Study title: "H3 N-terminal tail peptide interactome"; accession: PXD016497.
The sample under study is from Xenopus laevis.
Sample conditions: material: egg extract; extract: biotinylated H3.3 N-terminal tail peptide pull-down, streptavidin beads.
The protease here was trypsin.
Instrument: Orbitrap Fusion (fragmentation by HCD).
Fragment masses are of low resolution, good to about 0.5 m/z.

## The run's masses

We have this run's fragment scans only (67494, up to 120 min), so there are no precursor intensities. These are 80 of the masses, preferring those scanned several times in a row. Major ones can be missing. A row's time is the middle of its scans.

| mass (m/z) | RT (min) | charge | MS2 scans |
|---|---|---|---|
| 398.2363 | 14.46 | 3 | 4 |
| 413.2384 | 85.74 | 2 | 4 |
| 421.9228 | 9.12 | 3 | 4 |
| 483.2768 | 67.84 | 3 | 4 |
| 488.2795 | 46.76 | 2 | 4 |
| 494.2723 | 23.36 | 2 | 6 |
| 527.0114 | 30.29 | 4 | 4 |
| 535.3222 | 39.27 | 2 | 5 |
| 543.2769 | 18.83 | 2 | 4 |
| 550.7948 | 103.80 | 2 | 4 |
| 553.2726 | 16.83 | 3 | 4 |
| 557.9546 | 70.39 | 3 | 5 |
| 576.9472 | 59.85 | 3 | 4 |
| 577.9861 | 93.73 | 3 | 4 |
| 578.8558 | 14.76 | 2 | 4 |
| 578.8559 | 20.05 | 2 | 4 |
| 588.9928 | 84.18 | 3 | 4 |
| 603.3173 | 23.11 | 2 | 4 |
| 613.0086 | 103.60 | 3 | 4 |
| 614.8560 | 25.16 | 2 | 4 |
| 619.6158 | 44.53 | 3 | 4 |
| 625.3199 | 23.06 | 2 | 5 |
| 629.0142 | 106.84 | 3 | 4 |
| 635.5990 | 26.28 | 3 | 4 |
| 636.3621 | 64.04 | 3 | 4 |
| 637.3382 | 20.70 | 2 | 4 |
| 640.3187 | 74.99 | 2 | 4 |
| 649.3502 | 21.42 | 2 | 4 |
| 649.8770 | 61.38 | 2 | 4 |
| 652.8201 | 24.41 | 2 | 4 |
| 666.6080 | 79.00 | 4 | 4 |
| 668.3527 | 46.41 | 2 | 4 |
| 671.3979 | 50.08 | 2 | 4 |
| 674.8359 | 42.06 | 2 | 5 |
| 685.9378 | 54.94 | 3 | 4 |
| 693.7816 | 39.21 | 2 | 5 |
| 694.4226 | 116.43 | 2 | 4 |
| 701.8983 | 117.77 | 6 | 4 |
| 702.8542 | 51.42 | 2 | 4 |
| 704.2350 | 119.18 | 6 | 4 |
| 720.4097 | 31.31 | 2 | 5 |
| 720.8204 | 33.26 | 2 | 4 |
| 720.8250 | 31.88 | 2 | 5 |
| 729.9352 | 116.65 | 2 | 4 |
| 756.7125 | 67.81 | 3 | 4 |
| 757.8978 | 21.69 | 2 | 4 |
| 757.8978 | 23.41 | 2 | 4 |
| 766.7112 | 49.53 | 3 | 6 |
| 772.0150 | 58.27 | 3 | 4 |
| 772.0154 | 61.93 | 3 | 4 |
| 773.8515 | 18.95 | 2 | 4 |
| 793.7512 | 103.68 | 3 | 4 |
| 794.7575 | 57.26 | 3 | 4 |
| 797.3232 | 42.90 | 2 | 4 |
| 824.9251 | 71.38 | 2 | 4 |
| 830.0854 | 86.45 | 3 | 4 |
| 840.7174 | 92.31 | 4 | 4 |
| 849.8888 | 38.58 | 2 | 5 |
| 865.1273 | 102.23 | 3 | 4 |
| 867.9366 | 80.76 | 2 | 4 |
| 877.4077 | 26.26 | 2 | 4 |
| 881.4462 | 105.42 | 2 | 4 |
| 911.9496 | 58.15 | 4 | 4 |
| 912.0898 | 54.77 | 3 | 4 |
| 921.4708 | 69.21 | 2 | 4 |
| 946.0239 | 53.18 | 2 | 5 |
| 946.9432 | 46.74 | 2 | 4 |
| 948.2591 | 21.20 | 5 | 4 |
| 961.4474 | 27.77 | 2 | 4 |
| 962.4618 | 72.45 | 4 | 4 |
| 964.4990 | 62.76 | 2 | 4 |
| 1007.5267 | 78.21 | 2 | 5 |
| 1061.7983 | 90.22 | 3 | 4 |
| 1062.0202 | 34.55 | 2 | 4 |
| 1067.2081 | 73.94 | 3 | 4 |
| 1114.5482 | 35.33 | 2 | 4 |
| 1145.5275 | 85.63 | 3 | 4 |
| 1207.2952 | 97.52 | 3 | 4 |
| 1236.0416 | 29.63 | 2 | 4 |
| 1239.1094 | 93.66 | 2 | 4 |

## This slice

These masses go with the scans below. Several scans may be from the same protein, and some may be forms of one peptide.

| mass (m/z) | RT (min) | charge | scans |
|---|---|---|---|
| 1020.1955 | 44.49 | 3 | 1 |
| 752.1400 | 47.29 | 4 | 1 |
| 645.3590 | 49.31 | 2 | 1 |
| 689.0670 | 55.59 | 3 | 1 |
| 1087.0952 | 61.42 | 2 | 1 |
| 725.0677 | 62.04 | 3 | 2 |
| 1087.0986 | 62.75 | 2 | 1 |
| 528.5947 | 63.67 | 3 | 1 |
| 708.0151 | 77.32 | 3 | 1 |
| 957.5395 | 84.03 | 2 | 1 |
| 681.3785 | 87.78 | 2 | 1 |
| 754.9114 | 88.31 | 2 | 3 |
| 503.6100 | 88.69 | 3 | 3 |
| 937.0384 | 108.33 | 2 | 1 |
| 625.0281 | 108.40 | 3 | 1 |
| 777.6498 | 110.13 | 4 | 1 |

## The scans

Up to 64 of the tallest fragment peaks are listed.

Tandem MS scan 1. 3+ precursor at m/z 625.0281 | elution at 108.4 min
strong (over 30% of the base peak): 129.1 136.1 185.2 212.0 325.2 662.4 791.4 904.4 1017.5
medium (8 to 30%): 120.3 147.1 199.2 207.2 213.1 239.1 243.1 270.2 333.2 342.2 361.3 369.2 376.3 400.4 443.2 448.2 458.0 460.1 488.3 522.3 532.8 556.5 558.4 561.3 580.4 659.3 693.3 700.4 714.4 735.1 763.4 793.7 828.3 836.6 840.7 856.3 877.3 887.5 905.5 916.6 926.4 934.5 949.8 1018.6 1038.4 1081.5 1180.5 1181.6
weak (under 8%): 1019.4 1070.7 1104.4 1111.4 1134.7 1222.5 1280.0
ID: LVGVPNLYILETIDSVK (99%)
Peak labels: 147.1: y1, 333.2: y3, 448.2: y4, 561.3: y5, 662.4: y6, 791.4: y7, 904.4: y8, 1017.5: y9, 1180.5: y10, 270.2: b3, 369.2: b4, 580.4: b6, 693.3: b7, 856.3: b8, 129.1: y1-H2O, 532.8: b10-H2O^2+, 185.2: a2, 136.1: imm. Y, 905.5: y8 M+1, 1018.6: y9 M+1, 1181.6: y10 M+1

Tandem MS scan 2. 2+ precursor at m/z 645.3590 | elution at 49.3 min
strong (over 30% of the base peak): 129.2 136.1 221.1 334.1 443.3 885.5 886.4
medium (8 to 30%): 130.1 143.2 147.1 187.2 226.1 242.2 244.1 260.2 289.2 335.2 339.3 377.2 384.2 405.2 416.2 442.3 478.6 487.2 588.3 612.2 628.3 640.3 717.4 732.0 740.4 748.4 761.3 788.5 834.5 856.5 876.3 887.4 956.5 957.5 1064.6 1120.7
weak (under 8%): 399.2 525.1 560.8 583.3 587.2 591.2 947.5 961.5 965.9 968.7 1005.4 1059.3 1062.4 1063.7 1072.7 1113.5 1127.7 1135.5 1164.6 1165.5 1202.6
ID: YGLAPAETAGLVK (99%)
Peak labels: 147.1: y1, 416.2: y4, 487.2: y5, 588.3: y6, 717.4: y7, 788.5: y8, 885.5: y9, 443.3: y9^2+, 956.5: y10, 221.1: b2, 334.1: b3, 405.2: b4, 129.2: y1-H2O, 399.2: y4-NH3, 856.5: b9-H2O, 377.2: a4, 886.4: y9 M+1, 957.5: y10 M+1

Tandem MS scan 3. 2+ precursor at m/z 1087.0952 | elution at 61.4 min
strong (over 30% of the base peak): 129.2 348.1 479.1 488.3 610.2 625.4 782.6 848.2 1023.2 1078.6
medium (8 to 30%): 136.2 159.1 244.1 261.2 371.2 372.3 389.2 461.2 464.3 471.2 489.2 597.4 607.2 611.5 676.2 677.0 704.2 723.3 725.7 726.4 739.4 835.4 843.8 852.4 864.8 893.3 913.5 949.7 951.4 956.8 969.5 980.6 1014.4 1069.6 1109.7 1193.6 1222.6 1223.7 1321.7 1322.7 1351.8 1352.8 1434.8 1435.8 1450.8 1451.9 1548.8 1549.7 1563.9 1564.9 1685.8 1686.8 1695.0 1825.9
ID: KFLVHNIKELEVLMMSNK (99%)
Peak labels: 261.2: y2, 348.1: y3, 479.1: y4, 610.2: y5, 723.3: y6, 951.4: y8, 1193.6: y10, 1321.7: y11, 1434.8: y12, 1548.8: y13, 1685.8: y14, 949.7: y16^2+, 1023.2: y17^2+, 389.2: b3, 488.3: b4, 625.4: b5, 739.4: b6, 852.4: b7, 980.6: b8, 1109.7: b9, 1222.6: b10, 1351.8: b11, 1450.8: b12, 1563.9: b13, 782.6: b13^2+, 1695.0: b14, 848.2: b14^2+, 1825.9: b15, 913.5: b15^2+, 129.2: y1-H2O, 244.1: y2-NH3, 461.2: y4-H2O, 371.2: b3-H2O, 471.2: b4-NH3, 835.4: b7-NH3, 597.4: a5 or y10^2+, 489.2: b4 M+1, 1223.7: b10 M+1, 1322.7: y11 M+1, 1352.8: b11 M+1, 1435.8: y12 M+1, 1451.9: b12 M+1, 1549.7: y13 M+1, 1564.9: b13 M+1, 1686.8: y14 M+1

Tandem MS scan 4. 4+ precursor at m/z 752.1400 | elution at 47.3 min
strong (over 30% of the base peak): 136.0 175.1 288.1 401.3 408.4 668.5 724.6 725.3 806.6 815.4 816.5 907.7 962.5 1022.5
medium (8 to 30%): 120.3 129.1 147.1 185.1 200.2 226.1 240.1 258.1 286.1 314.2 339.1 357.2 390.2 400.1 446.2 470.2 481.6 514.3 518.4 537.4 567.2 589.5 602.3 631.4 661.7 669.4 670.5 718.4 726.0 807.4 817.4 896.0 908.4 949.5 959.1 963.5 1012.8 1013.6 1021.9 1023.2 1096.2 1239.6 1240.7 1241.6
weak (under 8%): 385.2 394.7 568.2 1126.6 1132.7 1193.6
ID: ASVSTRKPQGPPEIYSDTQFPSLQATAK at M+1 (80%); else ASVSTRKPQ[Deamidated]GPPEIYSDTQFPSLQATAK (10%)
Deamidation and a 13C precursor both add about 1 Da.
Peak labels for the leading candidate: 147.1: y1, 390.2: y4, 518.4: y5, 631.4: y6, 718.4: y7, 815.4: y8, 408.4: y8^2+, 962.5: y9, 258.1: b3, 446.2: b5, 602.3: b6, 668.5: b13^2+, 725.3: b14^2+, 806.6: b15^2+, 567.2: b16^3+, 907.7: b17^2+, 1022.5: b19^2+, 129.1: y1-H2O, 200.2: y2-H2O, 240.1: b3-H2O, 120.3: imm. F, 136.0: imm. Y, 816.5: y8 M+1, 963.5: y9 M+1

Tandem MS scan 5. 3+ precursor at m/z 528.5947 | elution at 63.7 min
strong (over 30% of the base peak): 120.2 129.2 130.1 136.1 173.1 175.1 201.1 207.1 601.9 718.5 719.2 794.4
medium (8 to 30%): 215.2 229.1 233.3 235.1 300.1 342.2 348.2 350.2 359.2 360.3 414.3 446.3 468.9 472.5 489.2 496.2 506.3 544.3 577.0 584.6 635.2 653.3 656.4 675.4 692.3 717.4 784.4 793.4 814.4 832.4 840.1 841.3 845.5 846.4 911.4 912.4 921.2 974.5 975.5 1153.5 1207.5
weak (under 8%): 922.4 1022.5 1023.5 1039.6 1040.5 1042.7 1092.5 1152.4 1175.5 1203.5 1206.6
ID: FSFDLEKDIEGQR (99%)
Peak labels: 175.1: y1, 360.3: y3, 489.2: y4, 717.4: y6, 359.2: y6^2+, 845.5: y7, 974.5: y8, 544.3: y9^2+, 601.9: y10^2+, 675.4: y11^2+, 719.2: y12^2+, 235.1: b2, 342.2: y3-H2O, 350.2: y6-H2O^2+, 414.3: y7-H2O^2+, 1206.6: b10-H2O, 207.1: a2, 120.2: imm. F, 846.4: y7 M+1

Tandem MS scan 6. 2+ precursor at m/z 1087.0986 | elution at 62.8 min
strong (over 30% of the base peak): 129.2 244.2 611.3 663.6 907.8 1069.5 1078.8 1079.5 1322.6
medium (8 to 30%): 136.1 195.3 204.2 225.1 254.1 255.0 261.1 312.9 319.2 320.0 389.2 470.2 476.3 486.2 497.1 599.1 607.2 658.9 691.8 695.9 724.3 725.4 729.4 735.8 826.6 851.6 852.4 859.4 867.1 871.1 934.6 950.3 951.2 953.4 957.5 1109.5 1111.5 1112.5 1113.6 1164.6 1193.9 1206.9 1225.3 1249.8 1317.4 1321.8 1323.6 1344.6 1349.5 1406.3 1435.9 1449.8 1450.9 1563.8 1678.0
ID: not identified

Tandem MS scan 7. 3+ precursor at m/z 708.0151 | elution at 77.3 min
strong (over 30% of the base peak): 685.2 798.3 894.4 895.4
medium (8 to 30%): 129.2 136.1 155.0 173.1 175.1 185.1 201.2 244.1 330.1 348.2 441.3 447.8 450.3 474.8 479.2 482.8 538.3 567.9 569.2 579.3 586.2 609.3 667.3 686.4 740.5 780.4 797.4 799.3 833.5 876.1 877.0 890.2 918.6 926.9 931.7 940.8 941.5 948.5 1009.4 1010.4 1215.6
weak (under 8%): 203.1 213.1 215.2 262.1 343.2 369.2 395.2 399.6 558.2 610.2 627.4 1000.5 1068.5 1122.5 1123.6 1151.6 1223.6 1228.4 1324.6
ID: HSMETVITTLDPGMASYIR (99%)
Peak labels: 175.1: y1, 538.3: y4, 609.3: y5, 797.4: y7, 894.4: y8, 447.8: y8^2+, 1009.4: y9, 1122.5: y10, 1223.6: y11, 1324.6: y12, 586.2: b5, 685.2: b6, 343.2: b6^2+, 798.3: b7, 450.3: b8^2+, 1000.5: b9, 1228.4: b11, 667.3: b6-H2O, 558.2: a5, 780.4: b7-H2O or y7-NH3, 136.1: imm. Y, 610.2: y5 M+1, 686.4: b6 M+1, 799.3: b7 M+1, 895.4: y8 M+1, 1010.4: y9 M+1, 1123.6: y10 M+1

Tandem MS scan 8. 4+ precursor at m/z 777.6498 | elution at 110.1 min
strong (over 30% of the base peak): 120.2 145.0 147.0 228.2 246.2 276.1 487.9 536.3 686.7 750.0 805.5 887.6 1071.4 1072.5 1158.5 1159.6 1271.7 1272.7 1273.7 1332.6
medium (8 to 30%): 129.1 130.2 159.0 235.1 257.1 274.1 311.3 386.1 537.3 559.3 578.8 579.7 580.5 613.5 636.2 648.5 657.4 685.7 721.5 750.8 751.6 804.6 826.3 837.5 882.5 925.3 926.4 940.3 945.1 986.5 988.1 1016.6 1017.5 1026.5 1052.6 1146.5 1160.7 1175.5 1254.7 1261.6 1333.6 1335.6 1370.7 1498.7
ID: KKSADCMPLPSLVVCPPTLTGHWVDEVGK (90%)
Peak labels: 147.0: y1, 274.1: y5^2+, 1026.5: y9, 750.0: y21^3+, 257.1: b2, 487.9: b9^2+, 1071.4: b10, 536.3: b10^2+, 1158.5: b11, 1271.7: b12, 636.2: b12^2+, 1370.7: b13, 685.7: b13^2+, 129.1: b2^2+ or y1-H2O, 988.1: b28^3+ or y28-H2O^3+, 159.0: imm. W, 1072.5: b10 M+1, 1159.6: b11 M+1, 1272.7: b12 M+1

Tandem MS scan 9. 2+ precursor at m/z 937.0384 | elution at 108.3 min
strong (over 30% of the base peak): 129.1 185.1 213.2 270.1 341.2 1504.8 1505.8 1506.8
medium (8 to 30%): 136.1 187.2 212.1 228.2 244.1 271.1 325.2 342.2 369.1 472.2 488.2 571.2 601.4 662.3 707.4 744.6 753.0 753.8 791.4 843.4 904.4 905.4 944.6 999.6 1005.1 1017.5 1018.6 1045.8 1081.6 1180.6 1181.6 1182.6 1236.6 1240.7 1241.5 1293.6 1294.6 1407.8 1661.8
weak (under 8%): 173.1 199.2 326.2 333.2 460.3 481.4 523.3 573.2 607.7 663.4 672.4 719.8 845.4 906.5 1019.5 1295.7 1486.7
The same neutral mass as scan 1, in a different charge state and at about the same time. Recurring here: that scan's b3, y3, y6, y7, y8, y9 and y10.
ID: LVGVPNLYILETIDSVK (99%)
Peak labels: 333.2: y3, 662.3: y6, 791.4: y7, 904.4: y8, 1017.5: y9, 1180.6: y10, 1293.6: y11, 1504.8: y13, 753.0: y13^2+, 213.2: b2, 270.1: b3, 129.1: y1-H2O, 228.2: y2-H2O, 999.6: y9-H2O, 1486.7: y13-H2O, 185.1: a2, 341.2: a4, 1407.8: y12 or b13-H2O, 136.1: imm. Y, 663.4: y6 M+1, 905.4: y8 M+1, 1018.6: y9 M+1, 1294.6: y11 M+1, 1505.8: y13 M+1

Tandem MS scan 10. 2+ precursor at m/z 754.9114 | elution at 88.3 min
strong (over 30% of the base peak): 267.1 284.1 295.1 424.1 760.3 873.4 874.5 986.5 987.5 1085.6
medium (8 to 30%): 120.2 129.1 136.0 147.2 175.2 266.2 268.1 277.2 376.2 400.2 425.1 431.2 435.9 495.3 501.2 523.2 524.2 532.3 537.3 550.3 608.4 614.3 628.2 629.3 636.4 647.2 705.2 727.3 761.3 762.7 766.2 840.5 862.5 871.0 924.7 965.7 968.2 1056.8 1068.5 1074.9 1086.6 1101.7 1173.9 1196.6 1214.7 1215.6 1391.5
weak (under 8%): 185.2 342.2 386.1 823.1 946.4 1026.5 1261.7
ID: FFEVILIDTFHK (99%)
Peak labels: 147.2: y1, 284.1: y2, 431.2: y3, 532.3: y4, 647.2: y5, 760.3: y6, 873.4: y7, 986.5: y8, 1085.6: y9, 1214.7: y10, 295.1: b2, 424.1: b3, 523.2: b4, 636.4: b5, 862.5: b7, 129.1: y1-H2O, 629.3: y5-H2O, 1196.6: y10-H2O, 277.2: b2-H2O, 267.1: a2, 495.3: a4, 425.1: b3 M+1, 524.2: b4 M+1, 761.3: y6 M+1, 874.5: y7 M+1, 987.5: y8 M+1, 1086.6: y9 M+1

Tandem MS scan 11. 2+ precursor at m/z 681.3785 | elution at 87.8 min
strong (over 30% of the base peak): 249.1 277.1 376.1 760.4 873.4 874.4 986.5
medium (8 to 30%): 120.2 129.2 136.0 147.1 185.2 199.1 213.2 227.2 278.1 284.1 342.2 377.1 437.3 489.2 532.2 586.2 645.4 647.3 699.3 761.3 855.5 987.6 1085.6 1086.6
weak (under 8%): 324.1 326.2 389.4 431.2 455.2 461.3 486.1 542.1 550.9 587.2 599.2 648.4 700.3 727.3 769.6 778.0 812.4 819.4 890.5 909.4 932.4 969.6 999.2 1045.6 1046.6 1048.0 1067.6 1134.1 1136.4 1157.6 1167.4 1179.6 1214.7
Compared with scan 10, the neutral mass is about 147.07 Da lighter. Shared peaks include that scan's y3, y4, y5, y6, y7, y8, y9 and y10. Moved by the same mass: that scan's b3 to 277.1 (b2 here), b4 to 376.1 (b3 here), b5 to 489.2 (b4 here).
ID: FEVILIDTFHK (99%)
Peak labels: 147.1: y1, 284.1: y2, 431.2: y3, 532.2: y4, 647.3: y5, 324.1: y5^2+, 760.4: y6, 873.4: y7, 437.3: y7^2+, 986.5: y8, 1085.6: y9, 1214.7: y10, 277.1: b2, 376.1: b3, 489.2: b4, 855.5: y7-H2O, 969.6: y8-NH3, 1067.6: y9-H2O, 812.4: b7-H2O, 249.1: a2, 461.3: a4, 377.1: b3 M+1, 648.4: y5 M+1, 761.3: y6 M+1, 874.4: y7 M+1, 987.6: y8 M+1

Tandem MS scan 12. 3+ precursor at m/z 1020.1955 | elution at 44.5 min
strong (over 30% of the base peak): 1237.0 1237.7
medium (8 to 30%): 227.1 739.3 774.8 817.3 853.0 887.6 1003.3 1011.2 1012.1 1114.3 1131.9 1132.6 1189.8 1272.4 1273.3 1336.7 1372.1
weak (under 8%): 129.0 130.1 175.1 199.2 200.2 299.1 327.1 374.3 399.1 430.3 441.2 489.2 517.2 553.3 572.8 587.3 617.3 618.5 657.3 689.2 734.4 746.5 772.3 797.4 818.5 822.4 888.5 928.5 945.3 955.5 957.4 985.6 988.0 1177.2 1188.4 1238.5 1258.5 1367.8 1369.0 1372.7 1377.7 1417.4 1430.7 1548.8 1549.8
ID: TSQAQAPISAVTEAPEPVHTGGVYRPPAAR (90%)
Peak labels: 175.1: y1, 572.8: y11^2+, 739.3: y14^2+, 1003.3: y19^2+, 1131.9: y22^2+, 1237.0: y24^2+, 1272.4: y25^2+, 587.3: b6, 797.4: b8, 955.5: b10, 1372.1: y27^2+ or b27^2+

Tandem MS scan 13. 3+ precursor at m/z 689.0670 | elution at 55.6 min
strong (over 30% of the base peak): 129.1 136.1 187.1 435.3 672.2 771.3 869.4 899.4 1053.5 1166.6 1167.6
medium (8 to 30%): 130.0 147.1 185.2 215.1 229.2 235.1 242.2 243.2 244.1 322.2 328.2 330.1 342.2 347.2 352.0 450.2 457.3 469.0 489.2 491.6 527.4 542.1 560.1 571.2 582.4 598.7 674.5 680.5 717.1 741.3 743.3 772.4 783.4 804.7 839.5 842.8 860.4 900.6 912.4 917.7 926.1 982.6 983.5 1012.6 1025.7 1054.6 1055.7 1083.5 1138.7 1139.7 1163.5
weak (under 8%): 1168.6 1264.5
ID: TIVERAAQLAIKVTNPNAR (99%)
Peak labels: 457.3: y4, 571.2: y5, 672.2: y6, 771.3: y7, 899.4: y8, 450.2: y8^2+, 1012.6: y9, 1083.5: y10, 598.7: y11^2+, 926.1: y17^2+, 215.1: b2, 741.3: b7, 869.4: b8, 435.3: b8^2+, 491.6: b9^2+, 1053.5: b10, 527.4: b10^2+, 1166.6: b11, 187.1: a2, 982.6: y18^2+ or b9, 772.4: y7 M+1, 900.6: y8 M+1, 1054.6: b10 M+1, 1167.6: b11 M+1

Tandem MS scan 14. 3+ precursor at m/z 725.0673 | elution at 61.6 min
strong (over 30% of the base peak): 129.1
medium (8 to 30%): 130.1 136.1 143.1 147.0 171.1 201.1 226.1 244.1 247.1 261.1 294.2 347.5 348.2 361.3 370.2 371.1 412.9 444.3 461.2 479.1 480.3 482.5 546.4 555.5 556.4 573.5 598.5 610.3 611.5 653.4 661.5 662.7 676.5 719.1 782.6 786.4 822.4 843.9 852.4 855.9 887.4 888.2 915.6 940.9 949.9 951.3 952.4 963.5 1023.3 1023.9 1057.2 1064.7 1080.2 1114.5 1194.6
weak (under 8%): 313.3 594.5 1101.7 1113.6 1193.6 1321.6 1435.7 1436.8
The same neutral mass as scan 3, at another charge and at about the same time. Recurring here: scan 3's y3, y4, y5, y8, y10, y11, y16^2+ and y17^2+.
ID: KFLVHNIKELEVLMMSNK (99%)
Peak labels: 147.0: y1, 261.1: y2, 348.2: y3, 479.1: y4, 610.3: y5, 822.4: y7, 951.3: y8, 1064.7: y9, 1193.6: y10, 1321.6: y11, 661.5: y11^2+, 843.9: y14^2+, 949.9: y16^2+, 1023.3: y17^2+, 313.3: b5^2+, 370.2: b6^2+, 852.4: b7, 555.5: b9^2+, 782.6: b13^2+, 129.1: y1-H2O, 244.1: y2-NH3, 461.2: y4-H2O, 963.5: b8-NH3, 546.4: b9-H2O^2+, 676.5: b11^2+ or b17^3+, 719.1: p-H2O^3+, 952.4: y8 M+1

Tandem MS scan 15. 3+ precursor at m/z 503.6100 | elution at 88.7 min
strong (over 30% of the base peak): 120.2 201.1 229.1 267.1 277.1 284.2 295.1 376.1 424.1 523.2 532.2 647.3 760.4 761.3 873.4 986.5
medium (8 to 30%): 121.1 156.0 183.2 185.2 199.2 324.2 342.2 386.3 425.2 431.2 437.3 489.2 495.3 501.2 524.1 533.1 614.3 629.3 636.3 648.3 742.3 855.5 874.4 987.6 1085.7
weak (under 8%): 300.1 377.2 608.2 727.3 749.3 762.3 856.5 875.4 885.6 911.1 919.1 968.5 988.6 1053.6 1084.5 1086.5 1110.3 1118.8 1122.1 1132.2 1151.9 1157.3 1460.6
The same neutral mass as scan 10, in a different charge state and at about the same time. Recurring here: that scan's y2, y3, y4, y5, y6, y7, y8 and y9.
ID: FFEVILIDTFHK (99%)
Peak labels: 284.2: y2, 431.2: y3, 532.2: y4, 647.3: y5, 324.2: y5^2+, 760.4: y6, 873.4: y7, 437.3: y7^2+, 986.5: y8, 1085.7: y9, 295.1: b2, 424.1: b3, 523.2: b4, 636.3: b5, 749.3: b6, 489.2: b8^2+, 629.3: y5-H2O, 742.3: y6-H2O, 968.5: y8-H2O, 277.1: b2-H2O, 267.1: a2, 495.3: a4, 120.2: imm. F, 425.2: b3 M+1, 524.1: b4 M+1, 533.1: y4 M+1, 648.3: y5 M+1, 761.3: y6 M+1, 874.4: y7 M+1, 987.6: y8 M+1, 1086.5: y9 M+1

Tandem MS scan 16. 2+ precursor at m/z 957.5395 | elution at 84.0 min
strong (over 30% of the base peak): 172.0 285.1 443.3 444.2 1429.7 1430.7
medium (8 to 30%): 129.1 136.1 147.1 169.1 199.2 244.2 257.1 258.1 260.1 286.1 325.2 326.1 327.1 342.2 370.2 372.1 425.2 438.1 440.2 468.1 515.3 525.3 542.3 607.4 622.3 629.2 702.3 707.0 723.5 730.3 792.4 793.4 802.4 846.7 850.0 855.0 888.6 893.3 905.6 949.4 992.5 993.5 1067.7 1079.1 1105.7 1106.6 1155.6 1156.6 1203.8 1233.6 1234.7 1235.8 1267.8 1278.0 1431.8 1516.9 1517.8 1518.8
ID: GNLLSPVQLSIYSVPAQK (99%)
Peak labels: 147.1: y1, 443.3: y4, 542.3: y5, 629.2: y6, 905.6: y8, 992.5: y9, 1233.6: y11, 1429.7: y13, 1516.9: y14, 172.0: b2, 285.1: b3, 129.1: y1-H2O, 258.1: y2-NH3, 425.2: y4-H2O, 525.3: y5-NH3, 370.2: a4, 257.1: a3 or y2-H2O, 792.4: y7 or b8-NH3, 136.1: imm. Y, 444.2: y4 M+1, 993.5: y9 M+1, 1234.7: y11 M+1, 1430.7: y13 M+1, 1517.8: y14 M+1

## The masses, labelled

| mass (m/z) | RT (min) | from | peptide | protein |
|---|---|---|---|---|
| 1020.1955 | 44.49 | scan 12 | TSQAQAPISAVTEAPEPVHTGGVYRPPAAR | cdv3-a |
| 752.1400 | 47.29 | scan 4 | ASVSTRKPQGPPEIYSDTQFPSLQATAK at M+1 (uncertain) | cdv3-a |
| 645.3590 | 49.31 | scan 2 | YGLAPAETAGLVK | plpbp.L |
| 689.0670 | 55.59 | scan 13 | TIVERAAQLAIKVTNPNAR | 60S ribosomal protein L32 (A0A974D5Y4) |
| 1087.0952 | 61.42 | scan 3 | KFLVHNIKELEVLMMSNK | 60S ribosomal protein L32 (A0A974D5Y4) |
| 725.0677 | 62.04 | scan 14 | KFLVHNIKELEVLMMSNK | 60S ribosomal protein L32 (A0A974D5Y4) |
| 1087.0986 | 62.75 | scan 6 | no label | - |
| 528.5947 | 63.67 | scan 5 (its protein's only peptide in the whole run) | FSFDLEKDIEGQR | cpsf4l.S (rests on one peptide) |
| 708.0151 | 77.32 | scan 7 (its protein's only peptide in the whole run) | HSMETVITTLDPGMASYIR | prrc1-a (or a close relative) (rests on one peptide) |
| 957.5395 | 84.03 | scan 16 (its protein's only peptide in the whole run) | GNLLSPVQLSIYSVPAQK | MICOS complex subunit (A0A974C6J3) (rests on one peptide) |
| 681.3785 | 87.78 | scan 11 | FEVILIDTFHK | rpl15.S |
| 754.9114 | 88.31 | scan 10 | FFEVILIDTFHK | rpl15.S |
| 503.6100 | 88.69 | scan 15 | FFEVILIDTFHK | rpl15.S |
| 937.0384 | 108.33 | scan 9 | LVGVPNLYILETIDSVK | plpbp.L |
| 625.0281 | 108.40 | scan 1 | LVGVPNLYILETIDSVK | plpbp.L |
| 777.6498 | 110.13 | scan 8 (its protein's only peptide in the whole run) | KKSADCMPLPSLVVCPPTLTGHWVDEVGK | btaf1.L (rests on one peptide) |

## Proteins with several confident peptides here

- Scans 1, 2 and 9: 2 peptides of Pyridoxal phosphate homeostasis protein (plpbp.L, A2VD65). These scans cover residues 97-113 and 146-158 of its 261 residues.
- Scans 3, 13 and 14: 2 peptides of 60S ribosomal protein L32 (XELAEV_18023939mg, A0A974D5Y4). These scans cover residues 108-125 and 142-160 of its 167 residues.
- Scans 4 and 12: 2 peptides of Protein CDV3 homolog A (cdv3-a, Q7ZYA6). These scans cover residues 136-193 of its 240 residues.
- Scans 10, 11 and 15: 2 peptides of Ribosomal protein L15 (rpl15.S, A0A1L8FRG2). These scans cover residues 129-140 of its 204 residues.